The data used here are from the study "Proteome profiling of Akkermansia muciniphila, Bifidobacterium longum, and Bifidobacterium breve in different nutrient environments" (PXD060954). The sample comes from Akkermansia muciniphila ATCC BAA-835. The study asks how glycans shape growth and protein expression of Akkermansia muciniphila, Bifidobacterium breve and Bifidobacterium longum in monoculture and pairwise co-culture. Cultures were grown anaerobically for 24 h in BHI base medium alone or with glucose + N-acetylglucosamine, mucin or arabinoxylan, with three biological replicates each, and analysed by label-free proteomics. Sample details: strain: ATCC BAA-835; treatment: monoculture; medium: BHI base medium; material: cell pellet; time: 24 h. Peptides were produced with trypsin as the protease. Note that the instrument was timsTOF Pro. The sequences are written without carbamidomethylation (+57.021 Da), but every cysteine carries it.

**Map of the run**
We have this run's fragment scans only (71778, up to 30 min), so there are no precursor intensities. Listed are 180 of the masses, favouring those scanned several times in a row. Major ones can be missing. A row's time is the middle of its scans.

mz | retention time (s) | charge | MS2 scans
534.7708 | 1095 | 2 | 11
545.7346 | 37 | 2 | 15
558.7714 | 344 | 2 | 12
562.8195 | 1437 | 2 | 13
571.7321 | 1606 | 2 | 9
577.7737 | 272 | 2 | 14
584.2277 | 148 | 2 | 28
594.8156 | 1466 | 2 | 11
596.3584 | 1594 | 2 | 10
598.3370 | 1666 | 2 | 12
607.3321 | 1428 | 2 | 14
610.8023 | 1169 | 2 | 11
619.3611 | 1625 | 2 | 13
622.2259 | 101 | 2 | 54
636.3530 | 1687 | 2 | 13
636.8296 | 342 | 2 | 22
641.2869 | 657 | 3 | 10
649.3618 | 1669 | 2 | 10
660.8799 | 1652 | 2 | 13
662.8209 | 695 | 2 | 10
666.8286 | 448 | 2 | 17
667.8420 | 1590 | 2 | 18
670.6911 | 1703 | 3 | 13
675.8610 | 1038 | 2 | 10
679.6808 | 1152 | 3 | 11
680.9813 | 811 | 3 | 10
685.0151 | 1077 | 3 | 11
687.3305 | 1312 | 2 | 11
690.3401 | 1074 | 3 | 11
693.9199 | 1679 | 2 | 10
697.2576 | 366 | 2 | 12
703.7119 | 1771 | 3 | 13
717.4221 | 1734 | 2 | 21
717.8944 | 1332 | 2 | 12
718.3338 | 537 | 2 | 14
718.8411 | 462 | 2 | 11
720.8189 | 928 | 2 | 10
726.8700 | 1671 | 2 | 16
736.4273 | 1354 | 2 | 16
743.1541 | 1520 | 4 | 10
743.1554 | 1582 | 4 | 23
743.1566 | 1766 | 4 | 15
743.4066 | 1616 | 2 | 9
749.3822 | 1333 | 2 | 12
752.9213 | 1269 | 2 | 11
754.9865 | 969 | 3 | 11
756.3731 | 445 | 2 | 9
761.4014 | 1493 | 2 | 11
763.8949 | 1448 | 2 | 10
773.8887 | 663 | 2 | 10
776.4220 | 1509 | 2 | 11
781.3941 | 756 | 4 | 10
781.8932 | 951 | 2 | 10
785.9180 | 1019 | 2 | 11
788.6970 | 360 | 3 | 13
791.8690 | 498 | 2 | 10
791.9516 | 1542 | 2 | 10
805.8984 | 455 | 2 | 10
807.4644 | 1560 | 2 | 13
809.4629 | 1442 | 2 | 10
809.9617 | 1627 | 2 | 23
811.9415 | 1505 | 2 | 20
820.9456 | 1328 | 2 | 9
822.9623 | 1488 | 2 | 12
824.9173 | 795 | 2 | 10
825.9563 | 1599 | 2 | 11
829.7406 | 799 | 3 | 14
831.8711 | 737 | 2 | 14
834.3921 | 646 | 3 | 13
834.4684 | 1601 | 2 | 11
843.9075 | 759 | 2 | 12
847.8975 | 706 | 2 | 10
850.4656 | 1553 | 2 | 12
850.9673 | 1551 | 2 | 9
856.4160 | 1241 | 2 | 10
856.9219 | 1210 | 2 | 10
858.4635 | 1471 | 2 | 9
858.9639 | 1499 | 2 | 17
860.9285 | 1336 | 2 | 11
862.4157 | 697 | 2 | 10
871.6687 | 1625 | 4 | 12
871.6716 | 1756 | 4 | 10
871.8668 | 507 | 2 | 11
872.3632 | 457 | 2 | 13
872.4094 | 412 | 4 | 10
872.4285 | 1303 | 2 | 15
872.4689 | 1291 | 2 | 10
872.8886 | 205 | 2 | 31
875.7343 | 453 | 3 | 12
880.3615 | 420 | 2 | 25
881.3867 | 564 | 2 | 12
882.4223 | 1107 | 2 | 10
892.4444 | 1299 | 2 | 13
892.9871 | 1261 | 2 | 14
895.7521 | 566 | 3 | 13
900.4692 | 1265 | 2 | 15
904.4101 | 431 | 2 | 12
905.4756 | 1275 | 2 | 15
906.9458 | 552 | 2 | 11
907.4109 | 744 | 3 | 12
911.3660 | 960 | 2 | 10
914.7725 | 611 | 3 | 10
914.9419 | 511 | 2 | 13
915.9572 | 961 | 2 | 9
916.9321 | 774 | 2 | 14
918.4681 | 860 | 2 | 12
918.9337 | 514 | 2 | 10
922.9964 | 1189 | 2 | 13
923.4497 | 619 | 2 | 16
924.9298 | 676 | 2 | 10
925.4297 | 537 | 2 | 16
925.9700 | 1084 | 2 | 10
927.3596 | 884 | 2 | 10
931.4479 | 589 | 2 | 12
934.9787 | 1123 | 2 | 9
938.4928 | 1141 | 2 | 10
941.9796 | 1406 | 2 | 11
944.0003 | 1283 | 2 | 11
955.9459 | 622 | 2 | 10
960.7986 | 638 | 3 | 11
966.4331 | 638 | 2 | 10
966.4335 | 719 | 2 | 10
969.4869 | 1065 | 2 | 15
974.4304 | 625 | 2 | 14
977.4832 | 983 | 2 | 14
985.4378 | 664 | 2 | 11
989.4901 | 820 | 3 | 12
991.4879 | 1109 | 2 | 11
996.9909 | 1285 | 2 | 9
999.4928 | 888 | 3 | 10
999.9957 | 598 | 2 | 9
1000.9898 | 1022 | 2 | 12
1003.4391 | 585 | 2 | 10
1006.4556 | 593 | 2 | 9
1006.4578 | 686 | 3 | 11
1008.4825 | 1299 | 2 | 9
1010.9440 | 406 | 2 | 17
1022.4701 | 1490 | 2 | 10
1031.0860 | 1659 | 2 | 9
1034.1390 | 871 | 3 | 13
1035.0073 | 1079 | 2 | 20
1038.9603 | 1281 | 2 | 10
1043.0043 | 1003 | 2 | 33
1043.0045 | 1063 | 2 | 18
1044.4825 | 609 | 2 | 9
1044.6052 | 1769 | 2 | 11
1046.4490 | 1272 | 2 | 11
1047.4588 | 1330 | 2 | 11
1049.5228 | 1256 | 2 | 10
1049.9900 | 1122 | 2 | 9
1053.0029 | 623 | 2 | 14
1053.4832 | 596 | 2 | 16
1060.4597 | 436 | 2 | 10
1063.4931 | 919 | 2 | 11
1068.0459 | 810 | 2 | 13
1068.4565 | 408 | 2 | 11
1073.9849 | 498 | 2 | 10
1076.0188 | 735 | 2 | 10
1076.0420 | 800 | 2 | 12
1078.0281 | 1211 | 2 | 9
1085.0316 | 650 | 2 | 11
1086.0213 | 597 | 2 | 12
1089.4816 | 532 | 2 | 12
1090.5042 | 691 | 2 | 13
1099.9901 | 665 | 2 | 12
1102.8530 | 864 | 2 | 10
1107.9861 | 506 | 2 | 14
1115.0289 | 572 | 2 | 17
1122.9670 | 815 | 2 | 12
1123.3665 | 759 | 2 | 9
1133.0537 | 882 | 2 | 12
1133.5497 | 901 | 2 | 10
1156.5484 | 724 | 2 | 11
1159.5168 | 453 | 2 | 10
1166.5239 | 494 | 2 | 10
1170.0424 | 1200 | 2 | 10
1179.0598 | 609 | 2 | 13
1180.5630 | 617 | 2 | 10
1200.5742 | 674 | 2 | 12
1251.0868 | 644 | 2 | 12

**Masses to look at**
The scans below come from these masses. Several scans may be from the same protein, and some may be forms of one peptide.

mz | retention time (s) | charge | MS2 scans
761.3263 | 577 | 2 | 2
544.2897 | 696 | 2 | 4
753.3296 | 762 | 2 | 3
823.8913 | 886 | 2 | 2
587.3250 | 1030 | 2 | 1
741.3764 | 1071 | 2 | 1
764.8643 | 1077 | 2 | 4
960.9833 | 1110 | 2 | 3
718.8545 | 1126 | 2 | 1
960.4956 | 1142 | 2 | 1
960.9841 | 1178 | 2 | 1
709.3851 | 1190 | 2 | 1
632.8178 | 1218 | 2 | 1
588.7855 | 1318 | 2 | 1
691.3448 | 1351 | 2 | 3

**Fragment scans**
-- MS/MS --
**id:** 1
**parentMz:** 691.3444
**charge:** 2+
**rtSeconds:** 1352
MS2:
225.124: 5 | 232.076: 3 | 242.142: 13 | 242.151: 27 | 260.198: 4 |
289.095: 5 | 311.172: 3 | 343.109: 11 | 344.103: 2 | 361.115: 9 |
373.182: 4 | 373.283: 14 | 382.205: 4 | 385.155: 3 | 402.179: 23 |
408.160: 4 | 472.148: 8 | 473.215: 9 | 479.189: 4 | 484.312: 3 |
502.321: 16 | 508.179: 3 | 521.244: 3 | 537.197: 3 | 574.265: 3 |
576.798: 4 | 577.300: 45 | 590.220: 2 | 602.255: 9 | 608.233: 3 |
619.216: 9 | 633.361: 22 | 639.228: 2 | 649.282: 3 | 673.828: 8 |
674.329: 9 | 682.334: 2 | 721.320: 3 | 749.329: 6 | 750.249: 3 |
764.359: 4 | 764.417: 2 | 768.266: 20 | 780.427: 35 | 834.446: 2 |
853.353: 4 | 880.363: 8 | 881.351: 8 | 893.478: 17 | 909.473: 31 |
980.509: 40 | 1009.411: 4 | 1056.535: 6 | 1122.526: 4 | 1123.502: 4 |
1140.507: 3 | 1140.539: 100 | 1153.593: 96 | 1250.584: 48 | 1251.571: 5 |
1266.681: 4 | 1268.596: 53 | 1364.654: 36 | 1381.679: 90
Fragment annotation: y2 260.198, y3 373.283, y4 502.321, y5 633.361, y6 780.427, y7 909.473, y8 980.509, y9 1140.539, y10 1268.596, b2 242.151, b3 402.179, b4 473.215, b5 602.255, b6 749.329, b7 880.363, b8 1009.411, y4-H2O 484.312, y6-NH3^2 382.205, y9-H2O 1122.526, y9-NH3 1123.502, y10-H2O 1250.584, y10-NH3 1251.571, b2-NH3 225.124, b3-NH3 385.155, a5 574.265, prec-H2O^2 682.334, prec 1381.679, internal-CA 232.076, internal-QC 289.095, internal-CAE 361.115, internal-EFM 408.160, internal-FMEL 521.244, internal-EFME 537.197
Potential peptides:
1. LQCAEFMELLK (99%)

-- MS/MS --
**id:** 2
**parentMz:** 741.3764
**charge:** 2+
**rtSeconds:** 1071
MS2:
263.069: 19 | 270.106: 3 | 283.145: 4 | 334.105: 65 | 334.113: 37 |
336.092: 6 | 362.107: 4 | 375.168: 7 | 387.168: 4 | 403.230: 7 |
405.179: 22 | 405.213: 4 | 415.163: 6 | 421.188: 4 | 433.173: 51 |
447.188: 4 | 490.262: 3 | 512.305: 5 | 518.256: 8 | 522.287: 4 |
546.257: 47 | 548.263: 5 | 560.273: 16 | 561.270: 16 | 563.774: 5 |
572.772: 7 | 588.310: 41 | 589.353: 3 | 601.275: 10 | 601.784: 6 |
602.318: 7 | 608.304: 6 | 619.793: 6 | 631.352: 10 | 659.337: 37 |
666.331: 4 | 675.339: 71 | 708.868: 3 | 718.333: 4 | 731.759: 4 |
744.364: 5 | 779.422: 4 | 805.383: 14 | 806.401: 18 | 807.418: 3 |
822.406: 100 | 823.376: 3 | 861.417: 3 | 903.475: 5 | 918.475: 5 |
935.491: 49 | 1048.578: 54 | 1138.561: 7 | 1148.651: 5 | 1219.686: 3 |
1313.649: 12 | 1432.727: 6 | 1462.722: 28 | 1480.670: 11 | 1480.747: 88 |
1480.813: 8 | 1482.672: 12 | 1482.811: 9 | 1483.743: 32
Fragment annotation: no assignments
Potential peptides: no reliable match
Part of the spectrum fits: M[+15.9949]DAVLLFSGQGAQK (2+), giving b2 263.069, b3 334.105, y4 403.230, b4 433.173, b5 546.257, y6 588.310, y7 675.339, y8 822.406, y9 935.491, y10 1048.578

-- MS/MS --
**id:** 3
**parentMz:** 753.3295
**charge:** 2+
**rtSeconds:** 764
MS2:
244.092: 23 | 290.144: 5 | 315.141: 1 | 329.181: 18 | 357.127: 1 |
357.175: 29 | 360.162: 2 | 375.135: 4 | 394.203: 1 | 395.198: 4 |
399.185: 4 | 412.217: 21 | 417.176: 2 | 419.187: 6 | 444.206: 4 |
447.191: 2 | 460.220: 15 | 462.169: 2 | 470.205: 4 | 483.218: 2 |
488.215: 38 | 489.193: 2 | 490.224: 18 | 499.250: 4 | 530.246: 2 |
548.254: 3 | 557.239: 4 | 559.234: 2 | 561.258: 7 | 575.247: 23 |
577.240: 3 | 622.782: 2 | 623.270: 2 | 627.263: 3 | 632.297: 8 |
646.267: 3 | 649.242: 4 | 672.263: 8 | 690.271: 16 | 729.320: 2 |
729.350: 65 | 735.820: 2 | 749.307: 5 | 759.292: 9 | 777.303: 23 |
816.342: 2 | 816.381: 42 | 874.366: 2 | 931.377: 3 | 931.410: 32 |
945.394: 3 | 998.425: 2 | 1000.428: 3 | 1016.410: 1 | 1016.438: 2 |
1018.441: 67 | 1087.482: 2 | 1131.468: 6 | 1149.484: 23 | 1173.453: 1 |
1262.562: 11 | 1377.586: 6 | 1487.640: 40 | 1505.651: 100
Fragment annotation: y2 290.144, y3 419.187, y4 490.224, y5 561.258, y6 632.297, y7 729.350, y8 816.381, y9 931.410, y10 1018.441, y11 1149.484, y12 1262.562, y13 1377.586, b3 244.092, b4 357.175, b5 488.215, b6 575.247, b7 690.271, b8 777.303, b9 874.366, b10 945.394, b11 1016.438, y10-H2O 1000.428, y11-H2O 1131.468, y12-H2O^2 622.782, y12-NH3^2 623.270, b5-H2O 470.205, b6-H2O 557.239, b7-H2O 672.263, b8-H2O 759.292, b11-H2O 998.425, a4 329.181, a5 460.220, a8 749.307, prec 1505.651, internal-DLMS 447.191
Potential peptides:
1. GADLMSDSPAAAEDR (99%)

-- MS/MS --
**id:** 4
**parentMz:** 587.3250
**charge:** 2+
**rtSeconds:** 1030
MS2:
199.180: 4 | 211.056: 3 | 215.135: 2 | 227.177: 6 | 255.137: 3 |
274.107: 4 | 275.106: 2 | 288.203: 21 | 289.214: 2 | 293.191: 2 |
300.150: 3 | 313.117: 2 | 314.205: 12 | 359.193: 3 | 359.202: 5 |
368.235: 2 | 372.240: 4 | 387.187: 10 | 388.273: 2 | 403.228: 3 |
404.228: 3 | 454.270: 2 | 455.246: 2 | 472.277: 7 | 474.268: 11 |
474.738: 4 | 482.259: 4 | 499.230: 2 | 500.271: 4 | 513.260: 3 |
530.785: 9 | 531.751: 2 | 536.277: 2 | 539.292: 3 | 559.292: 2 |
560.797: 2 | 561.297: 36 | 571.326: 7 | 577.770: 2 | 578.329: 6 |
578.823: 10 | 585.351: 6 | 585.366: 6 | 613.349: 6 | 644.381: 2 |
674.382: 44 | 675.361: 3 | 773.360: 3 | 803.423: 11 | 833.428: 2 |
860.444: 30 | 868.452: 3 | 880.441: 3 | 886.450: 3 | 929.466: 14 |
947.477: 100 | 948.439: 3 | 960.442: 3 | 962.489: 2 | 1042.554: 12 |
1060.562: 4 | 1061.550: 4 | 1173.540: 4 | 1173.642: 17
Fragment annotation: y2 288.203, y3 403.228, y4 474.268, y5 561.297, y6 674.382, y7 803.423, y8 860.444, y9 947.477, y10 1060.562, y10^2 530.785, b2 227.177, b3 314.205, b5 500.271, b6 613.349, b9 886.450, y9-H2O 929.466, y10-H2O 1042.554, b5-H2O 482.259, a2 199.180, a5 472.277, prec-H2O^2 578.329, prec 1173.642, internal-LSGE 387.187
Potential peptides:
1. LLSGELSADLR (99%)

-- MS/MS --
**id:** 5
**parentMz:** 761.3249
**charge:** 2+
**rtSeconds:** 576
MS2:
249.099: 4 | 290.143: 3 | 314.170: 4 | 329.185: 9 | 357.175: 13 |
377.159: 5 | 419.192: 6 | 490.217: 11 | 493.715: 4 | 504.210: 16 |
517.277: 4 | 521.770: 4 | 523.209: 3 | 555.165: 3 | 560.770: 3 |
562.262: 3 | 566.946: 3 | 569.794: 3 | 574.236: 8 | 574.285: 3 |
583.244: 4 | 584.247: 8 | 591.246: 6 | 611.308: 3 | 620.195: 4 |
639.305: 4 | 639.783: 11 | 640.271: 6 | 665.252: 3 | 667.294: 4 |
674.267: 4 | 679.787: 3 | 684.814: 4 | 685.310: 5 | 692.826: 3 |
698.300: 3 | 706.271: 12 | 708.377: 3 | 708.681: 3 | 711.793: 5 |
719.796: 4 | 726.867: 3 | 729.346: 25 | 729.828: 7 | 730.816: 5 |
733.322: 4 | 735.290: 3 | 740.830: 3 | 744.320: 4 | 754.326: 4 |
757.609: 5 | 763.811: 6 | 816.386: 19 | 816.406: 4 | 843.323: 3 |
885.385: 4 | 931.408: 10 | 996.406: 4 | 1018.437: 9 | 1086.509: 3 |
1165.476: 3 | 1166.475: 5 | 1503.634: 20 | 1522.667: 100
Against scan 3, the neutral mass is about 15.99 Da heavier. The peaks in common include scan 3's b4, y2, y3, y4, y7, y8, y9 and y10. Moved by the same mass: that scan's b5 to 504.210, b6 to 591.246, b7 to 706.271, y11 to 1165.476.
Fragment annotation: y2 290.143, y3 419.192, y4 490.217, y7 729.346, y8 816.386, y9 931.408, y10 1018.437, y11 1165.476, y11^2 583.244, y12^2 639.783, b4 357.175, b5 504.210, b6 591.246, b7 706.271, y11-H2O^2 574.236
Potential peptides:
1. GADLM[+15.9949]SDSPAAAEDR (99%)

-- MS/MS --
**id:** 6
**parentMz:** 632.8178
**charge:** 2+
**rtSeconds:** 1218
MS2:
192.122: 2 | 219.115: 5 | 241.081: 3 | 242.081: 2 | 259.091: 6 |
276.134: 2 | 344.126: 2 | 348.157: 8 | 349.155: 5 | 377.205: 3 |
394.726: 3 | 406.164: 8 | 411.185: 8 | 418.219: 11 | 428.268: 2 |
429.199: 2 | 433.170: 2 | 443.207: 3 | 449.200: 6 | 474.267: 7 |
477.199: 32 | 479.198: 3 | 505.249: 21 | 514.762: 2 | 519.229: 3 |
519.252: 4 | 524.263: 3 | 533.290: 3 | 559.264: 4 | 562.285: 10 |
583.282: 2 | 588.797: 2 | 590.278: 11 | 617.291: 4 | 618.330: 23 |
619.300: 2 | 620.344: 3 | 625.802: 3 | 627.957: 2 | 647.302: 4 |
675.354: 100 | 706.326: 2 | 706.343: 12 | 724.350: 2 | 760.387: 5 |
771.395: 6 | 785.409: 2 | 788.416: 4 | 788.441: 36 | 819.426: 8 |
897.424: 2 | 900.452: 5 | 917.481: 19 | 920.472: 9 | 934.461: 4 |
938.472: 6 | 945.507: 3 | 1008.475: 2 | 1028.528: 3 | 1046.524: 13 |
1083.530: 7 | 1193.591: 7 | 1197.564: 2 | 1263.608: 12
Fragment annotation: y3 418.219, y4 505.249, y5 618.330, y6 675.354, y7 788.441, y7^2 394.726, y8 917.481, y9 1046.524, y10 1193.591, b2 219.115, b3 348.157, b4 477.199, b5 590.278, b6 647.302, b7 760.387, y8-NH3 900.452, y9-H2O 1028.528, y9-H2O^2 514.762, a4 449.200, a5 562.285, internal-EE-H2O 241.081, internal-EE 259.091, internal-EELG 429.199
Potential peptides:
1. AFEELGLSGWR (99%)

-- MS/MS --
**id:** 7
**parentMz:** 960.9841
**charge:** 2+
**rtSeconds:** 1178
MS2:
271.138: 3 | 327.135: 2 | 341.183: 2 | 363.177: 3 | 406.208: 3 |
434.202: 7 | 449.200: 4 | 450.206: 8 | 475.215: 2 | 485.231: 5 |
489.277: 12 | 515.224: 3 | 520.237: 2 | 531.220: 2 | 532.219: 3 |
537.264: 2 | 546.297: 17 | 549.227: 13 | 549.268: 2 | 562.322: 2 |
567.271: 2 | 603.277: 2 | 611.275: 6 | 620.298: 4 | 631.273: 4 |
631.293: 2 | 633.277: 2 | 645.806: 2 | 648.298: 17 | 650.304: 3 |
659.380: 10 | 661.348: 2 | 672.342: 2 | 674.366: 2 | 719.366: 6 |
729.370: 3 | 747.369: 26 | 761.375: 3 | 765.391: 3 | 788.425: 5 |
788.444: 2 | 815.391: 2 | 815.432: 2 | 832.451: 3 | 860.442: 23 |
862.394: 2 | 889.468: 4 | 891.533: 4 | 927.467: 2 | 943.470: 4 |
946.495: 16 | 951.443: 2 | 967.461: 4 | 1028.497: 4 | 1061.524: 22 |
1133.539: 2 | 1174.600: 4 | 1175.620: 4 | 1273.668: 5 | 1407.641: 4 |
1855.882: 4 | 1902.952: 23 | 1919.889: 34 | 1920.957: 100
Fragment annotation: y5 489.277, y6 546.297, y7 659.380, y8 788.425, y9 889.468, y10 946.495, y11 1061.524, y12 1174.600, y13 1273.668, b3 271.138, b4 434.202, b5 549.227, b6 648.298, b7 747.369, b8 860.442, b11 1133.539, b5-H2O 531.220, b6-NH3 631.273, a4 406.208, a6 620.298, a7 719.366, a8 832.451, prec 1920.957, internal-AYDV 449.200
Potential peptides:
1. AQAYDVVLN[+0.9840]GTELGGGSIR (99%)

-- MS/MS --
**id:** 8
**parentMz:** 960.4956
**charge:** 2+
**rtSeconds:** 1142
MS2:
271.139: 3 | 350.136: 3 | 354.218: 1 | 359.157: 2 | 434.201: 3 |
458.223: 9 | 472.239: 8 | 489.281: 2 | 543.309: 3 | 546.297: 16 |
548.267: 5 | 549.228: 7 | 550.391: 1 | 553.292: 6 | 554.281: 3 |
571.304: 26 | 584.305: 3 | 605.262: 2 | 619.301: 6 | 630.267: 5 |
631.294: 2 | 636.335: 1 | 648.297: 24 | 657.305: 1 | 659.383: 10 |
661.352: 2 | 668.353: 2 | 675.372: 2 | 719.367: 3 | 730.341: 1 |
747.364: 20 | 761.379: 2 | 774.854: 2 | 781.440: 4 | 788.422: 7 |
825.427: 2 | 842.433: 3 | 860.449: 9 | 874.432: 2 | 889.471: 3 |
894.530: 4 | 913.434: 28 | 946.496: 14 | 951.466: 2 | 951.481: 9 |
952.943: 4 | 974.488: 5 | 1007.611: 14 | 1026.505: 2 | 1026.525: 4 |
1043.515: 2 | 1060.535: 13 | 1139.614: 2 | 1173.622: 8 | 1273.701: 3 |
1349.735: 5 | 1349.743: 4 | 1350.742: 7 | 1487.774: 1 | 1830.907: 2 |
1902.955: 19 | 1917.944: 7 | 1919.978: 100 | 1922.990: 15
Relative to scan 7, this peptide measures about 0.98 Da lighter. Shared peaks include scan 7's b7, b8, y5, y6, y7, y8, y9 and y10. Shifted by that mass: that scan's y11 to 1060.535, y12 to 1173.622.
Fragment annotation: y5 489.281, y6 546.297, y7 659.383, y8 788.422, y9 889.471, y10 946.496, y11 1060.535, y12 1173.622, y16^2 825.427, b3 271.139, b4 434.201, b5 549.228, b6 648.297, b7 747.364, b8 860.449, b9 974.488, y11-NH3 1043.515, b7-NH3 730.341, b8-H2O 842.433, a7 719.367, prec-H2O^2 951.481, prec 1919.978, internal-AYD 350.136
Potential peptides:
1. AQAYDVVLNGTELGGGSIR (99%)
Further peaks fit a co-eluting peptide: ITEQVPLIIPPNEQNSK (2+), giving b4 472.239, b5 571.304, b7 781.440, b8 894.530, y8 913.434, b9 1007.611, y9 1026.525, y12 1349.735

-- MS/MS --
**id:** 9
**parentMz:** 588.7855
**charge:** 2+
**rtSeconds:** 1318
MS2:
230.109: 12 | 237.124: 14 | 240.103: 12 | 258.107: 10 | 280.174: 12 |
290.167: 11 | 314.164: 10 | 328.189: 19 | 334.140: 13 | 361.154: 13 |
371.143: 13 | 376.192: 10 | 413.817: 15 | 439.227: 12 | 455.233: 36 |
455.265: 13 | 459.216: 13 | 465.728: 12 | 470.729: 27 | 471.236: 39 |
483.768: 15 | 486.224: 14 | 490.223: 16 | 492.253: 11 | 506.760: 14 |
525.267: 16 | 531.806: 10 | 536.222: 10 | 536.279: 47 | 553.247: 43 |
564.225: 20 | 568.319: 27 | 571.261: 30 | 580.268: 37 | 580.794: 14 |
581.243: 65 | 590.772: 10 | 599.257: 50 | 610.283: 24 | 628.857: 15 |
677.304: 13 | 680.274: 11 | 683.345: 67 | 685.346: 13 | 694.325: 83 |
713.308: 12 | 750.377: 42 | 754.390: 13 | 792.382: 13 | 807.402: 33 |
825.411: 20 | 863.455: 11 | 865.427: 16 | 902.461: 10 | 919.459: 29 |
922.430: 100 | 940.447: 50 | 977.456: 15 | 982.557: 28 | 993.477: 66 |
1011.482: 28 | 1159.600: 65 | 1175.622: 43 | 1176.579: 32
Fragment annotation: y2 237.124, y8 919.459, b2 258.107, b5 599.257, b7 825.411, b8 940.447, b8^2 470.729, b9 1011.482, y3-H2O 334.140, y7-H2O 754.390, b5-H2O 581.243, b6-H2O 694.325, b7-H2O 807.402, b8-H2O 922.430, b9-H2O 993.477, a2 230.109, a5 571.261, prec-NH3^2 580.268
Potential peptides:
1. EQFGHILDAF (98%)

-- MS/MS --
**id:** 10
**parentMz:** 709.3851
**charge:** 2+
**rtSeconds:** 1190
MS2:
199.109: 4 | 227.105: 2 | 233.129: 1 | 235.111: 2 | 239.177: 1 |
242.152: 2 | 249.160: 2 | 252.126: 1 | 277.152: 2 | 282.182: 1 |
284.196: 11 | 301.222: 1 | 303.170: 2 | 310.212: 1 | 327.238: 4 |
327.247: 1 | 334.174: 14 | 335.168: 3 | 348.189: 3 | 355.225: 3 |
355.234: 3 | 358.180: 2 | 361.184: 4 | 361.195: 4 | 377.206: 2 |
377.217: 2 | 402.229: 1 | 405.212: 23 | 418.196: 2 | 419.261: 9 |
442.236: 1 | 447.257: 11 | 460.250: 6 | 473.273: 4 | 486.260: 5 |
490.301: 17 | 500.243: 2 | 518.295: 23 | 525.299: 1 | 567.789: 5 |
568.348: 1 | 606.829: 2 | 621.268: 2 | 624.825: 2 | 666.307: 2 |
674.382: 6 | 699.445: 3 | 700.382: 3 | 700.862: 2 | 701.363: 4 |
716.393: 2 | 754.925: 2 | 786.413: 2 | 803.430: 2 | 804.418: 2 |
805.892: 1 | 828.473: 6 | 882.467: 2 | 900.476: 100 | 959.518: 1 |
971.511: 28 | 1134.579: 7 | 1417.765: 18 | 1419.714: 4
Fragment annotation: y3 361.184, y4 460.250, y6 674.382, y7 803.430, y8 900.476, y9 971.511, y9^2 486.260, y10 1134.579, y10^2 567.789, b3 284.196, b4 447.257, b5 518.295, y4-H2O 442.236, y8-H2O 882.467, a4 419.261, a5 490.301, prec-H2O^2 700.382, prec 1417.765, internal-LY-CO 249.160, internal-LY 277.152, internal-GLY 334.174, internal-LYA 348.189, internal-GLYA 405.212
Potential peptides:
1. LGLYAPETLVEGR (99%)

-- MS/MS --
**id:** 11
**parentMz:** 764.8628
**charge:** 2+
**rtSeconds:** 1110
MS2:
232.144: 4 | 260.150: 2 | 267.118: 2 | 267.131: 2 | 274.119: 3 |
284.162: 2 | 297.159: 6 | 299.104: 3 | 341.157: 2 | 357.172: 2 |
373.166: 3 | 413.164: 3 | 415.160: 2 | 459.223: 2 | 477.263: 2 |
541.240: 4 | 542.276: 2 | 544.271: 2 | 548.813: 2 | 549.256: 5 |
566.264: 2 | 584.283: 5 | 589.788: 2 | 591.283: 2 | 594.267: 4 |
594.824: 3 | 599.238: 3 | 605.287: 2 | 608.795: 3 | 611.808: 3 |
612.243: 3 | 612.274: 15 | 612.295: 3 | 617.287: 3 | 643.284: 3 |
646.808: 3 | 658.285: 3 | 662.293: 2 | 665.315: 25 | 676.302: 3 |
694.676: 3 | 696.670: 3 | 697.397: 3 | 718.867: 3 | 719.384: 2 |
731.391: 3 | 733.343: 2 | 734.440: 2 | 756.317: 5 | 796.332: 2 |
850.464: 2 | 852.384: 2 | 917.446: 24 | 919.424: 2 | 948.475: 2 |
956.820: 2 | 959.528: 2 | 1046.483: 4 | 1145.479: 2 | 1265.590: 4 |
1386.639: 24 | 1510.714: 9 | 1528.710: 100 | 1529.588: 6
Fragment annotation: y2 232.144, y8 917.446, y8^2 459.223, y9 1046.483, y11^2 665.315, y12 1386.639, b4 297.159, b6 612.274, b6-H2O 594.267, a6 584.283, prec 1528.710, internal-GPW 341.157
Potential peptides:
1. AAGPWEPSCDILGR (80%)

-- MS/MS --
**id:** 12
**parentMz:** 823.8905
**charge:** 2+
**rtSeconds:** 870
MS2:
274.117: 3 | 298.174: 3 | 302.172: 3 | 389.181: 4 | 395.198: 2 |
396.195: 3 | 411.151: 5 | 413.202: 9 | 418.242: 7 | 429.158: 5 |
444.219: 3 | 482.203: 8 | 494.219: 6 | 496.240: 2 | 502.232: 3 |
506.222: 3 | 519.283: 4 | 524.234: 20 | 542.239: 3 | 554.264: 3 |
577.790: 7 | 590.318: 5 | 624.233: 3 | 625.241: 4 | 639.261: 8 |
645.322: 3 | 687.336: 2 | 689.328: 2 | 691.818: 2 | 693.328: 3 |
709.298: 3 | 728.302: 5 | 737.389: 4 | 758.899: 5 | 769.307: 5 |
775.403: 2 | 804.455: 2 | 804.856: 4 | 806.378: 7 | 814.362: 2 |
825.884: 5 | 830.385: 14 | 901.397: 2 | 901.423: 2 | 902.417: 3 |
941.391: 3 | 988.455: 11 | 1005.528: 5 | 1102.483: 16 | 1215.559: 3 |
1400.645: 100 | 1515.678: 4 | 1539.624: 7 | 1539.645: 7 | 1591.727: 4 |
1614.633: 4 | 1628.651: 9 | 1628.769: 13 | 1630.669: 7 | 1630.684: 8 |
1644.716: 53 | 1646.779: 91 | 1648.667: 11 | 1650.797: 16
Fragment annotation: y4 418.242, y5 519.283, y6 590.318, y8 804.455, y11 1005.528, b5-H2O 624.233, prec 1646.779
Potential peptides:
1. EPDWNGSGTLATGSVR (90%)

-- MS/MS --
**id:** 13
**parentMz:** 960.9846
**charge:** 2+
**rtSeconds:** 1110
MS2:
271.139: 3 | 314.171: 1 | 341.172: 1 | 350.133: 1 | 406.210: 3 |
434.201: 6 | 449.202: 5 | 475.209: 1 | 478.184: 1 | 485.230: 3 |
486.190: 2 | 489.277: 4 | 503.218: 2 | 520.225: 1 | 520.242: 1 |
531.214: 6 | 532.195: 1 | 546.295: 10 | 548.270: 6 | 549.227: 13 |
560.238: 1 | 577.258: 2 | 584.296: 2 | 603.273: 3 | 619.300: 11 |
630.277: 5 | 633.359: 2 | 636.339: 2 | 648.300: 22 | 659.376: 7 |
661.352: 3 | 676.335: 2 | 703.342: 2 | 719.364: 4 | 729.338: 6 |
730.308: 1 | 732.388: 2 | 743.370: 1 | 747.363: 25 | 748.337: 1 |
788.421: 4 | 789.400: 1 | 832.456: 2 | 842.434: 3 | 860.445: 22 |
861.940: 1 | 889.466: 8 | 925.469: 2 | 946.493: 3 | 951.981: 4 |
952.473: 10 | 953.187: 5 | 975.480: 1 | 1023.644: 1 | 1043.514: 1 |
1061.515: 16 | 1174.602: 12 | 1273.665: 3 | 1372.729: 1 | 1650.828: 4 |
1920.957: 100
Same precursor as scan 7. Shared peaks include scan 7's y6, y7, y8, y9, y10, y11, y12 and y13.
Fragment annotation: y5 489.277, y6 546.295, y7 659.376, y8 788.421, y9 889.466, y10 946.493, y11 1061.515, y12 1174.602, y13 1273.665, y14 1372.729, y16 1650.828, y18^2 925.469, b3 271.139, b4 434.201, b5 549.227, b6 648.300, b7 747.363, b8 860.445, b9 975.480, y11-H2O 1043.514, b5-H2O 531.214, b5-NH3 532.195, b6-H2O 630.277, b8-H2O 842.434, a7 719.364, a8 832.456, prec-H2O^2 951.981, prec-NH3^2 952.473, prec 1920.957, internal-DVV 314.171, internal-AYD 350.133, internal-AYDV 449.202
Potential peptides:
1. AQAYDVVLN[+0.9840]GTELGGGSIR (99%)

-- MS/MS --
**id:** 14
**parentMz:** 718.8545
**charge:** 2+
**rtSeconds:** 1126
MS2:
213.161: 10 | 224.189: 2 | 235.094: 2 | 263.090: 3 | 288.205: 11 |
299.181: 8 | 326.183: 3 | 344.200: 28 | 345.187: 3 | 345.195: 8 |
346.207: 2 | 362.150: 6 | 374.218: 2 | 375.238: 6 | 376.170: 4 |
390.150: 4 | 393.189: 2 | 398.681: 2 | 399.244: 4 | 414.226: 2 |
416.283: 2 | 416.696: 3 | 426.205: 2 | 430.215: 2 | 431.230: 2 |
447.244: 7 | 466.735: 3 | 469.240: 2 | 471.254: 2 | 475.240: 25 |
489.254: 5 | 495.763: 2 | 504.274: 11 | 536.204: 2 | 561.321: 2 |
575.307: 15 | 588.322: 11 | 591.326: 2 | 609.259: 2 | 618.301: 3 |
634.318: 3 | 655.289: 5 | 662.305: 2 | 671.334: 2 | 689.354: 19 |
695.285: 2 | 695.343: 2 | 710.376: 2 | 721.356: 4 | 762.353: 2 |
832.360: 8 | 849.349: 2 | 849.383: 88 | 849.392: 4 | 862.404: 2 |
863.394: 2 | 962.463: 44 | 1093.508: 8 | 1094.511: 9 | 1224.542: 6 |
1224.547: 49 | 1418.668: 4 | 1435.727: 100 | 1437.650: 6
Fragment annotation: y2 288.205, y3 375.238, y4 504.274, y5 575.307, y6 689.354, y6^2 345.187, y7 849.392, y8 962.463, y9 1093.508, y10 1224.547, y11^2 662.305, b2 213.161, b3 344.200, b4 475.240, b5 588.322, b7 862.404, y6-H2O 671.334, y7-NH3 832.360, b3-H2O 326.183, a4 447.244, internal-MM-CO 235.094, internal-MM 263.090, internal-MMI 376.170, internal-MMIC 536.204, y9 iso1 1094.511
Potential peptides:
1. LVMMICNAESIR (99%)

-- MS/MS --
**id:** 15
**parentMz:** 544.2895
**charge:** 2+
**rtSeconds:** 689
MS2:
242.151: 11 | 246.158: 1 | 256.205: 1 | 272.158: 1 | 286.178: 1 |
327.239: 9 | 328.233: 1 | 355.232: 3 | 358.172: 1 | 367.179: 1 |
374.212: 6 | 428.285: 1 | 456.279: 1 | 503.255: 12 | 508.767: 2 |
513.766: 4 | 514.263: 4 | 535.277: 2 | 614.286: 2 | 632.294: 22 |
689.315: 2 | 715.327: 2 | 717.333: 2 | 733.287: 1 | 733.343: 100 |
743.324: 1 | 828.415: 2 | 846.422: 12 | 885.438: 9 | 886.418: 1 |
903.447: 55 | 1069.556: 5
Fragment annotation: y2 246.158, y3 374.212, y4 503.255, y5 632.294, y6 733.343, y6^2 367.179, y7 846.422, y8 903.447, y9^2 508.767, b3 242.151, b4 355.232, b5 456.279, y5-H2O 614.286, y6-H2O 715.327, y6-H2O^2 358.172, y7-H2O 828.415, y8-H2O 885.438, y8-NH3 886.418, a4 327.239, a5 428.285, prec-H2O^2 535.277, internal-GIT 272.158
Potential peptides:
1. ALGITEEQAR (99%)

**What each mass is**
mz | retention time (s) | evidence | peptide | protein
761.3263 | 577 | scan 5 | GADLM[+15.9949]SDSPAAAEDR | aspS
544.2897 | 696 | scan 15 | ALGITEEQAR | aspS
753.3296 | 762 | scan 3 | GADLMSDSPAAAEDR | aspS
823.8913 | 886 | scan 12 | EPDWNGSGTLATGSVR | Hydroxymethylbilane synthase (B2ULP1)
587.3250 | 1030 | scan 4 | LLSGELSADLR | aspS
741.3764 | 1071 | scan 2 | unknown | -
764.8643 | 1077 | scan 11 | AAGPWEPSCDILGR (uncertain) | aspS, if the peptide is right
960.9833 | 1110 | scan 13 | AQAYDVVLN[+0.9840]GTELGGGSIR | aspS
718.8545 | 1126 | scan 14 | LVMMICNAESIR | aspS
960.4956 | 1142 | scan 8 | AQAYDVVLNGTELGGGSIR | aspS
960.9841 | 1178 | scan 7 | AQAYDVVLN[+0.9840]GTELGGGSIR | aspS
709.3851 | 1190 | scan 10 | LGLYAPETLVEGR | Hydroxymethylbilane synthase (B2ULP1)
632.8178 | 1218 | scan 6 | AFEELGLSGWR | Hydroxymethylbilane synthase (B2ULP1)
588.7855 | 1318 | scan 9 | EQFGHILDAF | aspS
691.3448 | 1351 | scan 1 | LQCAEFMELLK | aspS

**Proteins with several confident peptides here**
- Scans 1, 3, 4, 5, 7, 8, 9, 13, 14 and 15: 7 peptides of Aspartate--tRNA(Asp/Asn) ligase (aspS, B2UKU7). These scans cover residues 415-425, 468-497, 510-529, 546-557 and 568-582 of its 597 residues. Scan 11 may belong here too.
- Scans 6, 10 and 12: 3 peptides of Hydroxymethylbilane synthase (Amuc_0090, B2ULP1). These scans cover residues 119-134, 182-194 and 304-314 of its 325 residues.